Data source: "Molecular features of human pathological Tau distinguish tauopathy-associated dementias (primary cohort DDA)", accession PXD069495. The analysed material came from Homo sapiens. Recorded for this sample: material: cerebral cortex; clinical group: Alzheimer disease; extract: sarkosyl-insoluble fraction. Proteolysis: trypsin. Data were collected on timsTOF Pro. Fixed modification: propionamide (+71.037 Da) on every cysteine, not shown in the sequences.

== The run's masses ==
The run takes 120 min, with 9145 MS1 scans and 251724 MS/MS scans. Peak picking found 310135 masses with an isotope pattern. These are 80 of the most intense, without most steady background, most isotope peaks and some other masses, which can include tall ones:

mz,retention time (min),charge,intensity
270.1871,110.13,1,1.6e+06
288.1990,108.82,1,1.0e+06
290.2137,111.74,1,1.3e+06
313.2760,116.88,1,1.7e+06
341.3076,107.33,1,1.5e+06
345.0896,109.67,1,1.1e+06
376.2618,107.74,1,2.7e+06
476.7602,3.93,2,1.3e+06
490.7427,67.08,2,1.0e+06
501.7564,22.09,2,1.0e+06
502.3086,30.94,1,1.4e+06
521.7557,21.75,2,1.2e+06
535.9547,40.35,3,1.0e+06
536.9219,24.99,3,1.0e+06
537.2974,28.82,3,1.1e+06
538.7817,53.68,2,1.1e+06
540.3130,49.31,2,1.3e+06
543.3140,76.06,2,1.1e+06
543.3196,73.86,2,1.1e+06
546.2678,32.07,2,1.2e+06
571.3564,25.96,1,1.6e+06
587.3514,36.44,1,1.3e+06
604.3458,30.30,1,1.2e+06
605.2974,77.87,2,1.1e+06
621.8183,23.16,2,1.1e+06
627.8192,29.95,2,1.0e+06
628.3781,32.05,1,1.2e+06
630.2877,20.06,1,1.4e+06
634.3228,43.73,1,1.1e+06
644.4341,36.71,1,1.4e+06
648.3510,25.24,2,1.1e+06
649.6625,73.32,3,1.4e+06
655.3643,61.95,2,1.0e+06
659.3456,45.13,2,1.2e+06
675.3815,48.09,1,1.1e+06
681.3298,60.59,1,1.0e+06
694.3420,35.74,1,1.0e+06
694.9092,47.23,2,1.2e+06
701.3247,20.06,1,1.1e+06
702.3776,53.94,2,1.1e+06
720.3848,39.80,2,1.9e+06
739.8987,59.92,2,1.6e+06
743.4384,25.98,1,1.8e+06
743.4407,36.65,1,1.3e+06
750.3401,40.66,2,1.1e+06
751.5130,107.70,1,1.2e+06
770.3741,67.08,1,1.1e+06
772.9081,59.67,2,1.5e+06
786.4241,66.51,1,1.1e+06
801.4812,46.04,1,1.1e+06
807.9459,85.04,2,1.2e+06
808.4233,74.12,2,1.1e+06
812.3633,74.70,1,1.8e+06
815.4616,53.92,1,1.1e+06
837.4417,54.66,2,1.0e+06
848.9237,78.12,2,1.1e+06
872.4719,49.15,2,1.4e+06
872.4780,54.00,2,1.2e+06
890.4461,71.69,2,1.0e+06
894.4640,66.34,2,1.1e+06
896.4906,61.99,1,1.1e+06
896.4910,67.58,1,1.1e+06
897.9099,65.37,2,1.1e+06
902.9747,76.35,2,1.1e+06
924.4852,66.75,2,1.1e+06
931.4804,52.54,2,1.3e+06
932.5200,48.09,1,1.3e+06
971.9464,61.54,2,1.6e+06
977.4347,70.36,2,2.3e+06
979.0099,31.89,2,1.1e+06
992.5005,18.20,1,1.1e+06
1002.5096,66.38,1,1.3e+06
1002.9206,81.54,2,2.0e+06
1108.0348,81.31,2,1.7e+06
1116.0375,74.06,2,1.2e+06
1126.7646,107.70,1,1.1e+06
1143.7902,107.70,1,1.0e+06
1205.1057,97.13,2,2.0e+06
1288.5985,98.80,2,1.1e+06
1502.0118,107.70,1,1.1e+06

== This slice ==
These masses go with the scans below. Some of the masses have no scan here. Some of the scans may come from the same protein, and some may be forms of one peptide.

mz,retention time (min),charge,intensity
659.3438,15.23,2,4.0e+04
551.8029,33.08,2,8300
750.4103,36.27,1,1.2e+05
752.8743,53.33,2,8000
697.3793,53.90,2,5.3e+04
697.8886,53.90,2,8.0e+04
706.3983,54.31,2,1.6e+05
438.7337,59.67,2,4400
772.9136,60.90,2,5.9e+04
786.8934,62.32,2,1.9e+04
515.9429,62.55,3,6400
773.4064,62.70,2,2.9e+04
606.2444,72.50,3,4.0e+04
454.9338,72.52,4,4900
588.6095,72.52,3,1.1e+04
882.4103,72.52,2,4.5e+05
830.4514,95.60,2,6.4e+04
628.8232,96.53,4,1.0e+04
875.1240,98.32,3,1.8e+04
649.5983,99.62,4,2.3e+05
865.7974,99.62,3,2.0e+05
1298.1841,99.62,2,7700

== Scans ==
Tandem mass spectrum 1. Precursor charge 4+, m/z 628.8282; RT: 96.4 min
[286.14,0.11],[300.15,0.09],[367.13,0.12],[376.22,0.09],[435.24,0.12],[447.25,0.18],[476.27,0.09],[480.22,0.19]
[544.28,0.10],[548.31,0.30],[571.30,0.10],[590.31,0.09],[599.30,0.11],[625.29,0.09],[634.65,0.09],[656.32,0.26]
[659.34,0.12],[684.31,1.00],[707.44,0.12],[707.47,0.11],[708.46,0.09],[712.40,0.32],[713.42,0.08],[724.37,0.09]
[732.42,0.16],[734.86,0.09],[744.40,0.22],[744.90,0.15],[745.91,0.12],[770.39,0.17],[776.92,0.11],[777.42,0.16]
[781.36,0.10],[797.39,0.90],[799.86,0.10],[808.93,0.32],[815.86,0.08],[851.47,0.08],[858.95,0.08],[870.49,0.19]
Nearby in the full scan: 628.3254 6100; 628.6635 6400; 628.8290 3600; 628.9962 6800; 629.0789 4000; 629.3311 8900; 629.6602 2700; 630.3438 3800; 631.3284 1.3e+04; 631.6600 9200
Best match: IHDNFGIVEGLM[Oxidation]TTVHAITATQK
Confidence: very high, 99%
Matched peaks:
* 300.15 = internal EGL
* 367.13 = internal HDN
* 376.22 = y3
* 435.24 = y8 2+
* 447.25 = y4
* 476.27 = y9-NH3 2+
* 480.22 = b4
* 548.31 = y5
* 656.32 = a6
* 659.34 = y12 2+
* 684.31 = b6
* 712.40 = y14-CH4SO 2+
* 732.42 = y7
* 744.40 = y14 2+
* 776.92 = y15-CH4SO 2+
* 777.42 = y15-CH4SO 2+ isotope
* 797.39 = b7
* 808.93 = y15 2+
* 851.47 = y8-H2O

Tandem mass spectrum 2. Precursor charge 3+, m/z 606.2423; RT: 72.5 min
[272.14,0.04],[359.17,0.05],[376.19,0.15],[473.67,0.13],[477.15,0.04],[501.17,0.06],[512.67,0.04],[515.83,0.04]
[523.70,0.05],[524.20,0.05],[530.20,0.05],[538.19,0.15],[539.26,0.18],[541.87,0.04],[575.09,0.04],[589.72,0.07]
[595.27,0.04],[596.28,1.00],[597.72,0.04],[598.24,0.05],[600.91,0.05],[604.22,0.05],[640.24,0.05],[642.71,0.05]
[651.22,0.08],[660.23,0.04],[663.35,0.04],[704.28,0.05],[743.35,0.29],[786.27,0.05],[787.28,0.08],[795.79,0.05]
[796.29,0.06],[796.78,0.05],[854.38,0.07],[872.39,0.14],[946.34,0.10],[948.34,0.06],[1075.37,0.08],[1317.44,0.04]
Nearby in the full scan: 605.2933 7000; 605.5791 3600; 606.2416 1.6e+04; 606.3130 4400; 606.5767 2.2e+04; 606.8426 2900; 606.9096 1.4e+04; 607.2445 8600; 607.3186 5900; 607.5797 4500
Best match: LISWYDNEFGYSNR plus an iron(III) ion in place of three protons (+52.911 Da), site not determined
Confidence: high, 90%
Matched peaks:
* 272.14 = y2-NH3
* 359.17 = y3-NH3
* 376.19 = y3
* 539.26 = y4
* 575.09 = internal YD[Cation:Fe]NE
* 596.28 = y5
* 663.35 = b5
* 743.35 = y6
* 795.79 = y12 2+
* 796.29 = y12 2+ isotope
* 854.38 = y7-H2O
* 872.39 = y7
* 1317.44 = y10

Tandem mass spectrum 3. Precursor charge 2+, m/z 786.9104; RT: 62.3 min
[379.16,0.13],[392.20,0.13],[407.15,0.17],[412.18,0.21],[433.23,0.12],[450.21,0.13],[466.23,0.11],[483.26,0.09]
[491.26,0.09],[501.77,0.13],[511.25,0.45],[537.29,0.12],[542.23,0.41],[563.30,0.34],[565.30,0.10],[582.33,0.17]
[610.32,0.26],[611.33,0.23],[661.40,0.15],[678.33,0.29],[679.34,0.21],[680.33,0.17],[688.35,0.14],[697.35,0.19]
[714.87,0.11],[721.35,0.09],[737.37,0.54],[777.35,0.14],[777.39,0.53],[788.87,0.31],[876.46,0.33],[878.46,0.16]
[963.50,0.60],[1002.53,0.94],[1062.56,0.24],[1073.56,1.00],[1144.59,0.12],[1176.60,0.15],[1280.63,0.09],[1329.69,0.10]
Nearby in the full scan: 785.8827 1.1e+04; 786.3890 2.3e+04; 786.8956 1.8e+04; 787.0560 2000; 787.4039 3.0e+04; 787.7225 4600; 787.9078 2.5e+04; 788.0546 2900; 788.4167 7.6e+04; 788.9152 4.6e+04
Best match: VPT[Formyl]ANVSVVDLTCR
Confidence: low, 45%
Not ruled out: [Formyl]-VPTANVSVVDLTCR [low, 40%]
Matched peaks (best match):
* 412.18 = internal PT[Formyl]AN
* 450.21 = y3
* 483.26 = a5
* 511.25 = b5
* 563.30 = y4
* 582.33 = a6
* 610.32 = b6
* 678.33 = y5
* 679.34 = b7-H2O
* 680.33 = b7-NH3
* 697.35 = b7
* 737.37 = y13 2+
* 777.39 = y6
* 876.46 = y7
* 878.46 = b9-NH3
* 963.50 = y8
* 1062.56 = y9
* 1176.60 = y10

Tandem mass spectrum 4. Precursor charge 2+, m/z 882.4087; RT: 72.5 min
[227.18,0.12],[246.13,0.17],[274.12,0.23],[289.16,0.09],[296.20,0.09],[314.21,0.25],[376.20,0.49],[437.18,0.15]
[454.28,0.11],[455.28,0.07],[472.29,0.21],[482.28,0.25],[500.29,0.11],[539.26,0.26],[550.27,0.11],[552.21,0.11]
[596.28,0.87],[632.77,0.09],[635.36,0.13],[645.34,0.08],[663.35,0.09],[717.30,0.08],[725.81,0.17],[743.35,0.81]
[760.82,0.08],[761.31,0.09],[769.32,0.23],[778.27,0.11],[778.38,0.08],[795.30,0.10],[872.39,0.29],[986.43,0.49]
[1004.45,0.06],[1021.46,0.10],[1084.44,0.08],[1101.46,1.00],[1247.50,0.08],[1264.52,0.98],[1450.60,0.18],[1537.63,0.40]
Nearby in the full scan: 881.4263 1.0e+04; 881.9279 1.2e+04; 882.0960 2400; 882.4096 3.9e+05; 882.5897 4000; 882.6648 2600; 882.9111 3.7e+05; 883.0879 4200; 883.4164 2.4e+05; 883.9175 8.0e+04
Against scan 2, the neutral mass is about 52.90 Da lighter. Recurring here: that scan's b5, y3, y4, y5, y6 and y7. Shifted by that mass, divided by the ion's charge: scan 2's y10 to 1264.52, y12 2+ to 769.32.
Best match: LISWYDNEFGYSNR
Confidence: very high, 99%
Matched peaks:
* 227.18 = b2
* 246.13 = internal SW-CO
* 274.12 = internal SW
* 289.16 = y2
* 296.20 = b3-H2O
* 314.21 = b3
* 376.20 = y3
* 437.18 = internal SWY
* 472.29 = a4
* 482.28 = b4-H2O
* 500.29 = b4
* 539.26 = y4
* 550.27 = internal ISWY
* 552.21 = internal SWYD
* 596.28 = y5
* 632.77 = y10 2+
* 635.36 = a5
* 645.34 = b5-H2O
* 663.35 = b5
* 717.30 = y11-NH3 2+
* 725.81 = y11 2+
* 743.35 = y6
* 760.82 = y12-NH3 2+
* 769.32 = y12 2+
* 778.38 = b6
* 872.39 = y7
* 986.43 = y8
* 1004.45 = b8-NH3
* 1021.46 = b8
* 1084.44 = y9-NH3
* 1101.46 = y9
* 1247.50 = y10-NH3
* 1264.52 = y10
* 1450.60 = y11
* 1537.63 = y12

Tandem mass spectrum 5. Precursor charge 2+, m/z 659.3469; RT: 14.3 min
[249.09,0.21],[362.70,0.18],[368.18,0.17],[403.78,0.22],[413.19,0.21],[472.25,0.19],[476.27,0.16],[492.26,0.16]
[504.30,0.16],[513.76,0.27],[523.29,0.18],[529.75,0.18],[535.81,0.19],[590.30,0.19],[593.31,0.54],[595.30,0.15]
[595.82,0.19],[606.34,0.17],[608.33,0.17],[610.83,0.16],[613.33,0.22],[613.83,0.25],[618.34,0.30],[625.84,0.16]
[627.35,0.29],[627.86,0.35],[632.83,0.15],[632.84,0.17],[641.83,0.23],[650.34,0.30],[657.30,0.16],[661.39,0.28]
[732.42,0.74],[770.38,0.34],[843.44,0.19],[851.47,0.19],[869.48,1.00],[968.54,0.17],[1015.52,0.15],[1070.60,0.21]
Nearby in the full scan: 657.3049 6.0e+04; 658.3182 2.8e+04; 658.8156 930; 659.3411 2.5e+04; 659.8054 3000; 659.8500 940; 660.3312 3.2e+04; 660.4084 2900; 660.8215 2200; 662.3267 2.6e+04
Best match: M[Oxidation]TTVHAITATQK
Confidence: very high, 99%
Matched peaks:
* 249.09 = b2
* 476.27 = y9-NH3 2+
* 593.31 = b6-CH4SO
* 627.35 = precursor-CH4SO 2+
* 650.34 = precursor-H2O 2+
* 657.30 = b6
* 661.39 = y6
* 732.42 = y7
* 770.38 = b7
* 851.47 = y8-H2O
* 869.48 = y8
* 968.54 = y9

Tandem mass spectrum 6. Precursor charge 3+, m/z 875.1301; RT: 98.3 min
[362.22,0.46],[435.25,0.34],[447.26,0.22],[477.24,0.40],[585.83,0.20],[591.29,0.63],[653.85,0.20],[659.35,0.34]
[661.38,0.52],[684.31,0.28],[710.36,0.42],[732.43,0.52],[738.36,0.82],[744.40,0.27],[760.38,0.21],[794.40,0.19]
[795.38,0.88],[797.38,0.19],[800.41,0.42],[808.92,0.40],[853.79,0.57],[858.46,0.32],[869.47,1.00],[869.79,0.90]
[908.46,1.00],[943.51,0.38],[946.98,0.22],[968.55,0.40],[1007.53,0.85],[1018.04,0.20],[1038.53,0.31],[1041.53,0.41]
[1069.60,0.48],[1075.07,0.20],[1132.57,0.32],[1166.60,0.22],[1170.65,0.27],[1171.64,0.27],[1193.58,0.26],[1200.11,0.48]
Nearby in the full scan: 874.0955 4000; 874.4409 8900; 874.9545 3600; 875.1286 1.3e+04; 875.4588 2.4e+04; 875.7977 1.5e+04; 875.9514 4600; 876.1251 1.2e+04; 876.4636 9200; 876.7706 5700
Best match: no reliable match

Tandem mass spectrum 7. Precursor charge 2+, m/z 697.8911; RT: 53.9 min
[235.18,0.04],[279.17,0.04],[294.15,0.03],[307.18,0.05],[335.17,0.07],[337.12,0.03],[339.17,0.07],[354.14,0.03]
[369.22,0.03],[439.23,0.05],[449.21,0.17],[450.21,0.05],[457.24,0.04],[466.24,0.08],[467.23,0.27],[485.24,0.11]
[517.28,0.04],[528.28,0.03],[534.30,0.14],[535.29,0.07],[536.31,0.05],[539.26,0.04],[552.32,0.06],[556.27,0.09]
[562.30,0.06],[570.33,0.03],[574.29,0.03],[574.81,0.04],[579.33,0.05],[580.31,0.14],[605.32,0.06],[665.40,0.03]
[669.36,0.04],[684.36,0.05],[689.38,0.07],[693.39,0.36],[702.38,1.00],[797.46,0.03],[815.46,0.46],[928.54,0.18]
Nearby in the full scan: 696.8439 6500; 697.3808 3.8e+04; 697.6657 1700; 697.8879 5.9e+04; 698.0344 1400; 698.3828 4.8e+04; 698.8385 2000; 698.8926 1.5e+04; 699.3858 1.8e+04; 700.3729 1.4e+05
Best match: GALQ[Ammonia-loss]NIIPASTGAAK
Confidence: very low, 25%
Not ruled out: GALQN[Ammonia-loss]IIPASTGAAK [very low, 10%]; none of these [moderate, 65%]
Matched peaks (best match):
* 335.17 = b4-H2O
* 339.17 = internal LQ[Ammonia-loss]N
* 439.23 = a5
* 449.21 = b5-H2O
* 467.23 = b5
* 485.24 = internal PASTGA
* 534.30 = y6
* 552.32 = a6
* 562.30 = b6-H2O
* 580.31 = b6
* 605.32 = y7
* 665.40 = a7
* 669.36 = y14 2+
* 684.36 = y8-H2O
* 689.38 = precursor-NH3 2+
* 693.39 = b7
* 702.38 = y8
* 797.46 = y9-H2O
* 815.46 = y9
* 928.54 = y10

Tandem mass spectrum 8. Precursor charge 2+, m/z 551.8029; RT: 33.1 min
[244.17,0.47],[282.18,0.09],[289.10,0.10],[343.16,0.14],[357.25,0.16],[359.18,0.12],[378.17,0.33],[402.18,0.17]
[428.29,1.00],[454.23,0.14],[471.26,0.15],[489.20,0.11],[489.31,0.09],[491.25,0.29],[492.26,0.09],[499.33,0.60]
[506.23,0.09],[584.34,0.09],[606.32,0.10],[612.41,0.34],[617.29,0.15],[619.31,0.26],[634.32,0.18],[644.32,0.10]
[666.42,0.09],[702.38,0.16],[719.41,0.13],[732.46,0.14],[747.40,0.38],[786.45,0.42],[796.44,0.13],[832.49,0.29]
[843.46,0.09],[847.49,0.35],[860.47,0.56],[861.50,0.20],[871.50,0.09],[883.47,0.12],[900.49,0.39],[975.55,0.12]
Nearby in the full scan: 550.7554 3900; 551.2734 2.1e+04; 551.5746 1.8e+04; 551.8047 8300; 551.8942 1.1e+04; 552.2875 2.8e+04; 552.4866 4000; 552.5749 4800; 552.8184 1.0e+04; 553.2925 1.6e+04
Best match: TTNCLAPLAK
Confidence: very high, 99%
Matched peaks:
* 402.18 = internal NCL
* 428.29 = y4
* 499.33 = y5
* 612.41 = y6
* 786.45 = y7
* 883.47 = y8-NH3
* 900.49 = y8

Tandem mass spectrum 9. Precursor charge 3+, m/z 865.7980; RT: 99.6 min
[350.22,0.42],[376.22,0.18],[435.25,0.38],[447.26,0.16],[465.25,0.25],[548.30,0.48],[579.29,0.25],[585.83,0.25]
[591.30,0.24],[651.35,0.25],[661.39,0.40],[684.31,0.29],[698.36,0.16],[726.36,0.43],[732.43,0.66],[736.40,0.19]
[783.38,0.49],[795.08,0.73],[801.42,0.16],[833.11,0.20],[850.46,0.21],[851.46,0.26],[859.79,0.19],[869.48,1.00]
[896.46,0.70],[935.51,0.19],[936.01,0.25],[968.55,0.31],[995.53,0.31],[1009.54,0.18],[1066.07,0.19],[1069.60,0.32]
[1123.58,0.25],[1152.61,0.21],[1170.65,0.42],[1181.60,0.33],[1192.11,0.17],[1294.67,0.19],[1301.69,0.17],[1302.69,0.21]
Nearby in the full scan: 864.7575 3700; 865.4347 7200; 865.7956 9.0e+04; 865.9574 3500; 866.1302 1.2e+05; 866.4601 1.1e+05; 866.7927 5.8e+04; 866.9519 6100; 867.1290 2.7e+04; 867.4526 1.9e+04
Compared with scan 1, the neutral mass is about 83.09 Da heavier. Shared peaks include scan 1's y3, y4, y5, y7 and y8 2+. Shifted by that mass, divided by the ion's charge: that scan's y15 2+ to 850.46 (y16 2+ here).
Best match: VIHDNFGIVEGLMTTVHAITATQK
Confidence: very high, 99%
Matched peaks:
* 350.22 = b3
* 376.22 = y3
* 435.25 = y8 2+
* 447.26 = y4
* 465.25 = b4
* 548.30 = y5
* 579.29 = b5
* 585.83 = y11 2+
* 591.30 = b11 2+
* 651.35 = y12 2+
* 661.39 = y6
* 698.36 = a6
* 726.36 = b6
* 732.43 = y7
* 736.40 = y14 2+
* 783.38 = b7
* 795.08 = y22 3+
* 850.46 = y16 2+
* 859.79 = precursor-H2O 3+
* 869.48 = y8
* 896.46 = b8
* 935.51 = y18 2+
* 936.01 = y18 2+ isotope
* 968.55 = y9
* 995.53 = b9
* 1066.07 = y20 2+
* 1069.60 = y10
* 1123.58 = y21 2+
* 1170.65 = y11
* 1181.60 = b11
* 1192.11 = y22 2+
* 1294.67 = b12
* 1301.69 = y12
* 1302.69 = y12 isotope

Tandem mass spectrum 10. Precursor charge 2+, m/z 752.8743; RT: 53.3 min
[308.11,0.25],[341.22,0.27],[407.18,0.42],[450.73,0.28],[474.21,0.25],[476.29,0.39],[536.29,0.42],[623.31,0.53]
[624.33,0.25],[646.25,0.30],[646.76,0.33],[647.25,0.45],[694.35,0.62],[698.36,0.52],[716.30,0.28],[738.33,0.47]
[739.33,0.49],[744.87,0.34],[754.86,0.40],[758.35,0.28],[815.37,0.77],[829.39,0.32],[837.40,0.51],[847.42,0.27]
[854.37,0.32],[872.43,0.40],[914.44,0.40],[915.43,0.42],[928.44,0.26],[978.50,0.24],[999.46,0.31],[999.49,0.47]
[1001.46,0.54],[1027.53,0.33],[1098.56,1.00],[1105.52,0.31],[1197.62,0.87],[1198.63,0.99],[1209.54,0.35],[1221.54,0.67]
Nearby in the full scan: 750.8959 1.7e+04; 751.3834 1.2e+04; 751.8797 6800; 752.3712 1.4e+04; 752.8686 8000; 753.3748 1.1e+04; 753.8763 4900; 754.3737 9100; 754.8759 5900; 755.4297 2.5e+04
Best match: GILGYTEHQVVSSD
Confidence: high, 85%
Not ruled out: none of these [very low, 15%]
Matched peaks:
* 308.11 = y3
* 341.22 = b4
* 407.18 = y4
* 999.49 = b9
* 1001.46 = y9
* 1098.56 = b10
* 1197.62 = b11
* 1198.63 = b11 isotope
* 1221.54 = y11

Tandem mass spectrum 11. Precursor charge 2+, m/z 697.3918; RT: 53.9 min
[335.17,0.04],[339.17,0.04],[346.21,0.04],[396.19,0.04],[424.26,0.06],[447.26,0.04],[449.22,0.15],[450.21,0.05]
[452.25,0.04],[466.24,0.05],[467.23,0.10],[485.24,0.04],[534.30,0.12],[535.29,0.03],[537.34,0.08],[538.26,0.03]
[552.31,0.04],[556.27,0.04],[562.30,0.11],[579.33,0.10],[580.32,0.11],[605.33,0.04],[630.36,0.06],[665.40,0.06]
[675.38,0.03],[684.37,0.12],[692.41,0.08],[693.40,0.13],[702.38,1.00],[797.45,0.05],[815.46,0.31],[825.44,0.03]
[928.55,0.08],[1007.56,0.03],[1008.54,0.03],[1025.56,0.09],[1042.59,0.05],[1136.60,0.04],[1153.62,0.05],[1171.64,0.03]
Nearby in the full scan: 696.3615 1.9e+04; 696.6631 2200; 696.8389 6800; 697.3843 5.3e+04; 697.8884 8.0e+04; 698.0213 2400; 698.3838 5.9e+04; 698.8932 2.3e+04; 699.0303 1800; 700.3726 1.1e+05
Best match: none found

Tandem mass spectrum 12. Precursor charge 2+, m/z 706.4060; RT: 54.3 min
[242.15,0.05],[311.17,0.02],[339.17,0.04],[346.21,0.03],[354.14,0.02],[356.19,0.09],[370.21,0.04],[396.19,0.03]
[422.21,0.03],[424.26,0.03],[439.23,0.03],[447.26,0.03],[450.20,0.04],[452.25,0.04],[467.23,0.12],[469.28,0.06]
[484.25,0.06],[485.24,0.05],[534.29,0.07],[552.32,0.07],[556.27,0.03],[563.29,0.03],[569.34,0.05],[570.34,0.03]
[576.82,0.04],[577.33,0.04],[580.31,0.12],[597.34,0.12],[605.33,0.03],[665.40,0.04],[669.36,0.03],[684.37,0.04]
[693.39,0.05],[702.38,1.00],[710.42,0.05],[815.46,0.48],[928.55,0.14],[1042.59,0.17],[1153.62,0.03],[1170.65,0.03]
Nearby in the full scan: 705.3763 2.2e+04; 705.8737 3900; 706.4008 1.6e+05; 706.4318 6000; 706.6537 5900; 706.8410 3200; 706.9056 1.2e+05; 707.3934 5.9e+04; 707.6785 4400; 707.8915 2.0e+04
Best match: GALQNIIPASTGAAK
Confidence: very high, 99%
Matched peaks:
* 242.15 = b3
* 346.21 = y4
* 356.19 = internal LQN
* 370.21 = b4
* 447.26 = y5
* 467.23 = b5-NH3
* 469.28 = internal LQNI
* 484.25 = b5
* 534.29 = y6
* 569.34 = a6
* 576.82 = y12-H2O 2+
* 577.33 = y12-H2O 2+ isotope
* 580.31 = b6-NH3
* 597.34 = b6
* 605.33 = y7
* 684.37 = y8-H2O
* 693.39 = b7-NH3
* 702.38 = y8
* 710.42 = b7
* 815.46 = y9
* 928.55 = y10
* 1042.59 = y11
* 1153.62 = y12-NH3
* 1170.65 = y12

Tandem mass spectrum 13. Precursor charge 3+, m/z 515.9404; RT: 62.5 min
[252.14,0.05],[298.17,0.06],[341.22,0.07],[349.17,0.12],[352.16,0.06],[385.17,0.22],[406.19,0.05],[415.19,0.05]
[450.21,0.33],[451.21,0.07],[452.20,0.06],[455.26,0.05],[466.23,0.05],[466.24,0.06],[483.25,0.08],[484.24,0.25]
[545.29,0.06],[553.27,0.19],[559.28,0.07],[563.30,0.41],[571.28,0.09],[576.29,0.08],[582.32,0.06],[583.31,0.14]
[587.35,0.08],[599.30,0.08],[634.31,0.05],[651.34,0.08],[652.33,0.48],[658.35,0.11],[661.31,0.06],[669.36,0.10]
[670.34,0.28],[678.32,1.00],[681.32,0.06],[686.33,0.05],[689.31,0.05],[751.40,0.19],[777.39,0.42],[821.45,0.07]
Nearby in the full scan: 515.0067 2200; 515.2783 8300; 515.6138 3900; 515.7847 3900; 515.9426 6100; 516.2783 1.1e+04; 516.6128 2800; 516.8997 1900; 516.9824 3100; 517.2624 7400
Best match: VPTAN[Deamidated]VSVVDLTCR
Confidence: high, 95%
Matched peaks:
* 298.17 = b3
* 349.17 = y2
* 385.17 = internal PTAN[Deamidated]
* 450.21 = y3
* 466.23 = b5-H2O
* 484.24 = b5
* 545.29 = y4-H2O
* 563.30 = y4
* 583.31 = b6
* 652.33 = b7-H2O
* 661.31 = y5-NH3
* 670.34 = b7
* 678.32 = y5
* 751.40 = b8-H2O
* 777.39 = y6

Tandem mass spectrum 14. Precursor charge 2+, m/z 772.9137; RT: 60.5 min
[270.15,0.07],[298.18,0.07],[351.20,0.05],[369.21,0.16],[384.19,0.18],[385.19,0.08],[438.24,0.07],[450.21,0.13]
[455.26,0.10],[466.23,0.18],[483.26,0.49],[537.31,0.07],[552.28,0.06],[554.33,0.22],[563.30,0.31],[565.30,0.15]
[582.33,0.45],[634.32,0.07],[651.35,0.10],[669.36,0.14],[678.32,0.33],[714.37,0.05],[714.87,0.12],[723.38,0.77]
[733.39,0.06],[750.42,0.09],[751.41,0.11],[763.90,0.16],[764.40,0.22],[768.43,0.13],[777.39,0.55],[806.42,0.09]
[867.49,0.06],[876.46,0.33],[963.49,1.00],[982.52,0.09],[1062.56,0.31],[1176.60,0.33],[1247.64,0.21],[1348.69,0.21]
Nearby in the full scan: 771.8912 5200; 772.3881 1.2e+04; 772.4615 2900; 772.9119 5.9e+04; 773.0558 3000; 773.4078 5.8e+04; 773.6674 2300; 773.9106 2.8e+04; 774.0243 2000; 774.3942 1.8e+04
Compared with scan 13, this peptide measures about 0.99 Da lighter. The peaks in common include that scan's b3, y3, y4, y5 and y6. Moved by the same mass: scan 13's b5 to 483.26, b6 to 582.33, b7 to 669.36.
Best match: VPTANVSVVDLTCR
Confidence: very high, 99%
Matched peaks:
* 270.15 = internal PTA
* 298.18 = b3
* 351.20 = b4-H2O
* 369.21 = b4
* 384.19 = internal PTAN
* 450.21 = y3
* 455.26 = a5
* 466.23 = b5-NH3
* 483.26 = b5
* 554.33 = a6
* 563.30 = y4
* 565.30 = b6-NH3
* 582.33 = b6
* 651.35 = b7-H2O
* 669.36 = b7
* 678.32 = y5
* 714.37 = y13-H2O 2+
* 714.87 = y13-NH3 2+
* 723.38 = y13 2+
* 750.42 = b8-H2O
* 763.90 = precursor-H2O 2+
* 764.40 = precursor-NH3 2+
* 768.43 = b8
* 777.39 = y6
* 867.49 = b9
* 876.46 = y7
* 963.49 = y8
* 982.52 = b10
* 1062.56 = y9
* 1176.60 = y10
* 1247.64 = y11
* 1348.69 = y12

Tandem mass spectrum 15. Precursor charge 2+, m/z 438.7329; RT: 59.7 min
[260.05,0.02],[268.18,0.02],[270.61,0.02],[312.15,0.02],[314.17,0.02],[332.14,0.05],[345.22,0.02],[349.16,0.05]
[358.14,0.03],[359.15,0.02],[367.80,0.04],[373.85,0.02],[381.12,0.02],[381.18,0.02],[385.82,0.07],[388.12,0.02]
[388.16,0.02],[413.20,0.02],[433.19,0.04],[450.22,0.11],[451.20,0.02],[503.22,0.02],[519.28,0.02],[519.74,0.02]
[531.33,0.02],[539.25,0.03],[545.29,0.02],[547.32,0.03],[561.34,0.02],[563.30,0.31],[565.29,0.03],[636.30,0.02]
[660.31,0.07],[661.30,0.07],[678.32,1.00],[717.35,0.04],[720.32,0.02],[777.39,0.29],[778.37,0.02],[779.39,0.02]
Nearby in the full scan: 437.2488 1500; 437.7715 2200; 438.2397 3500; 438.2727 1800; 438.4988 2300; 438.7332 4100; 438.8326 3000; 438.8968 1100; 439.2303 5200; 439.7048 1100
Against scan 14, the neutral mass is about 668.36 Da lighter. The peaks in common include that scan's y3, y4, y5 and y6.
Best match: VVDLTCR
Confidence: very high, 99%
Matched peaks:
* 314.17 = b3
* 332.14 = y2-NH3
* 349.16 = y2
* 433.19 = y3-NH3
* 450.22 = y3
* 545.29 = y4-H2O
* 563.30 = y4
* 660.31 = y5-H2O
* 661.30 = y5-NH3
* 678.32 = y5
* 777.39 = y6

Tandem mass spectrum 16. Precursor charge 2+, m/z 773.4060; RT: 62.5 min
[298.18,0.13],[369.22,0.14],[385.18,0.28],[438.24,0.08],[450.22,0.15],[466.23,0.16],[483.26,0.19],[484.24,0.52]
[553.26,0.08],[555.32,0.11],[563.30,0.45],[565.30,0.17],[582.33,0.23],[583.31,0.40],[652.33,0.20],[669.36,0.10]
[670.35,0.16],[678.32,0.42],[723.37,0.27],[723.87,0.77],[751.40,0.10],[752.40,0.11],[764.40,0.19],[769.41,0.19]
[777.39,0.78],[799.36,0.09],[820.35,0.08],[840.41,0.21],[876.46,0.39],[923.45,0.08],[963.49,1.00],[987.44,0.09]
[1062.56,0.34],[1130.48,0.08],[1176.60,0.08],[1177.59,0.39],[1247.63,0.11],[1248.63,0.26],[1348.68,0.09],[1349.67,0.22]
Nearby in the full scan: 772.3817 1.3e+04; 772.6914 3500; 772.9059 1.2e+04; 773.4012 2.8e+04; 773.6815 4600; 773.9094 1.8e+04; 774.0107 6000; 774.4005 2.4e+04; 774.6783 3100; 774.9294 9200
Same neutral mass as scan 13, at another charge and at about the same time. The peaks in common include that scan's b3, b5, b6, b7, y3, y4, y5 and y6.
Best match: VPTAN[Deamidated]VSVVDLTCR
Confidence: very high, 99%
Matched peaks:
* 298.18 = b3
* 369.22 = b4
* 385.18 = internal PTAN[Deamidated]
* 450.22 = y3
* 466.23 = b5-H2O
* 484.24 = b5
* 555.32 = a6
* 563.30 = y4
* 565.30 = b6-H2O
* 583.31 = b6
* 652.33 = b7-H2O
* 670.35 = b7
* 678.32 = y5
* 723.87 = y13 2+
* 751.40 = b8-H2O
* 764.40 = precursor-H2O 2+
* 769.41 = b8
* 777.39 = y6
* 876.46 = y7
* 963.49 = y8
* 1062.56 = y9
* 1177.59 = y10
* 1248.63 = y11
* 1349.67 = y12

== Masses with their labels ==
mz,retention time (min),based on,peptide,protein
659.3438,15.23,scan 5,M[Oxidation]TTVHAITATQK,GAPDH
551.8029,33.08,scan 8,TTNCLAPLAK,GAPDH (or a close relative)
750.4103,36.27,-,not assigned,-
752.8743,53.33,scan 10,GILGYTEHQVVSSD,GAPDH
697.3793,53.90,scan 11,not assigned,-
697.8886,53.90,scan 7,GALQ[Ammonia-loss]NIIPASTGAAK (only a guess),"GAPDH, if the peptide is right"
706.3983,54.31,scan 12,GALQNIIPASTGAAK,GAPDH
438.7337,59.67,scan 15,VVDLTCR,GAPDH (or a close relative)
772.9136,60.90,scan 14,VPTANVSVVDLTCR,GAPDH
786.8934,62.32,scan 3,VPT[Formyl]ANVSVVDLTCR (site uncertain),GAPDH
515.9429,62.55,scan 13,VPTAN[Deamidated]VSVVDLTCR,GAPDH
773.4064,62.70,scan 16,VPTAN[Deamidated]VSVVDLTCR,GAPDH
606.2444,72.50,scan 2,LISWYDNEFGYSNR with an iron(III) ion in place of three protons (+52.911 Da) (unlocalised),GAPDH
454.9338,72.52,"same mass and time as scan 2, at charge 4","LISWYDNEFGYSNR and an iron(III) ion in place of three protons (+52.911 Da), position not fixed by the fragments",GAPDH
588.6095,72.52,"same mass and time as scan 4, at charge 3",LISWYDNEFGYSNR,GAPDH
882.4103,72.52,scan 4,LISWYDNEFGYSNR,GAPDH
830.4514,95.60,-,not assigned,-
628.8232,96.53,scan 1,IHDNFGIVEGLM[Oxidation]TTVHAITATQK,GAPDH
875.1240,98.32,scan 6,not assigned,-
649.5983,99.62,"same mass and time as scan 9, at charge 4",VIHDNFGIVEGLMTTVHAITATQK,GAPDH
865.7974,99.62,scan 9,VIHDNFGIVEGLMTTVHAITATQK,GAPDH
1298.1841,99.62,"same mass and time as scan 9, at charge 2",VIHDNFGIVEGLMTTVHAITATQK,GAPDH

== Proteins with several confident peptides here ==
- Scans 1, 2, 3, 4, 5, 8, 9, 10, 12, 13, 14, 15 and 16: 9 peptides of Glyceraldehyde-3-phosphate dehydrogenase (GAPDH, P04406). These scans cover residues 153-186, 201-215, 235-248, 272-285 and 310-323 of its 335 residues. 2 of the peptides could also come from a close relative. Scan 7 may belong here too.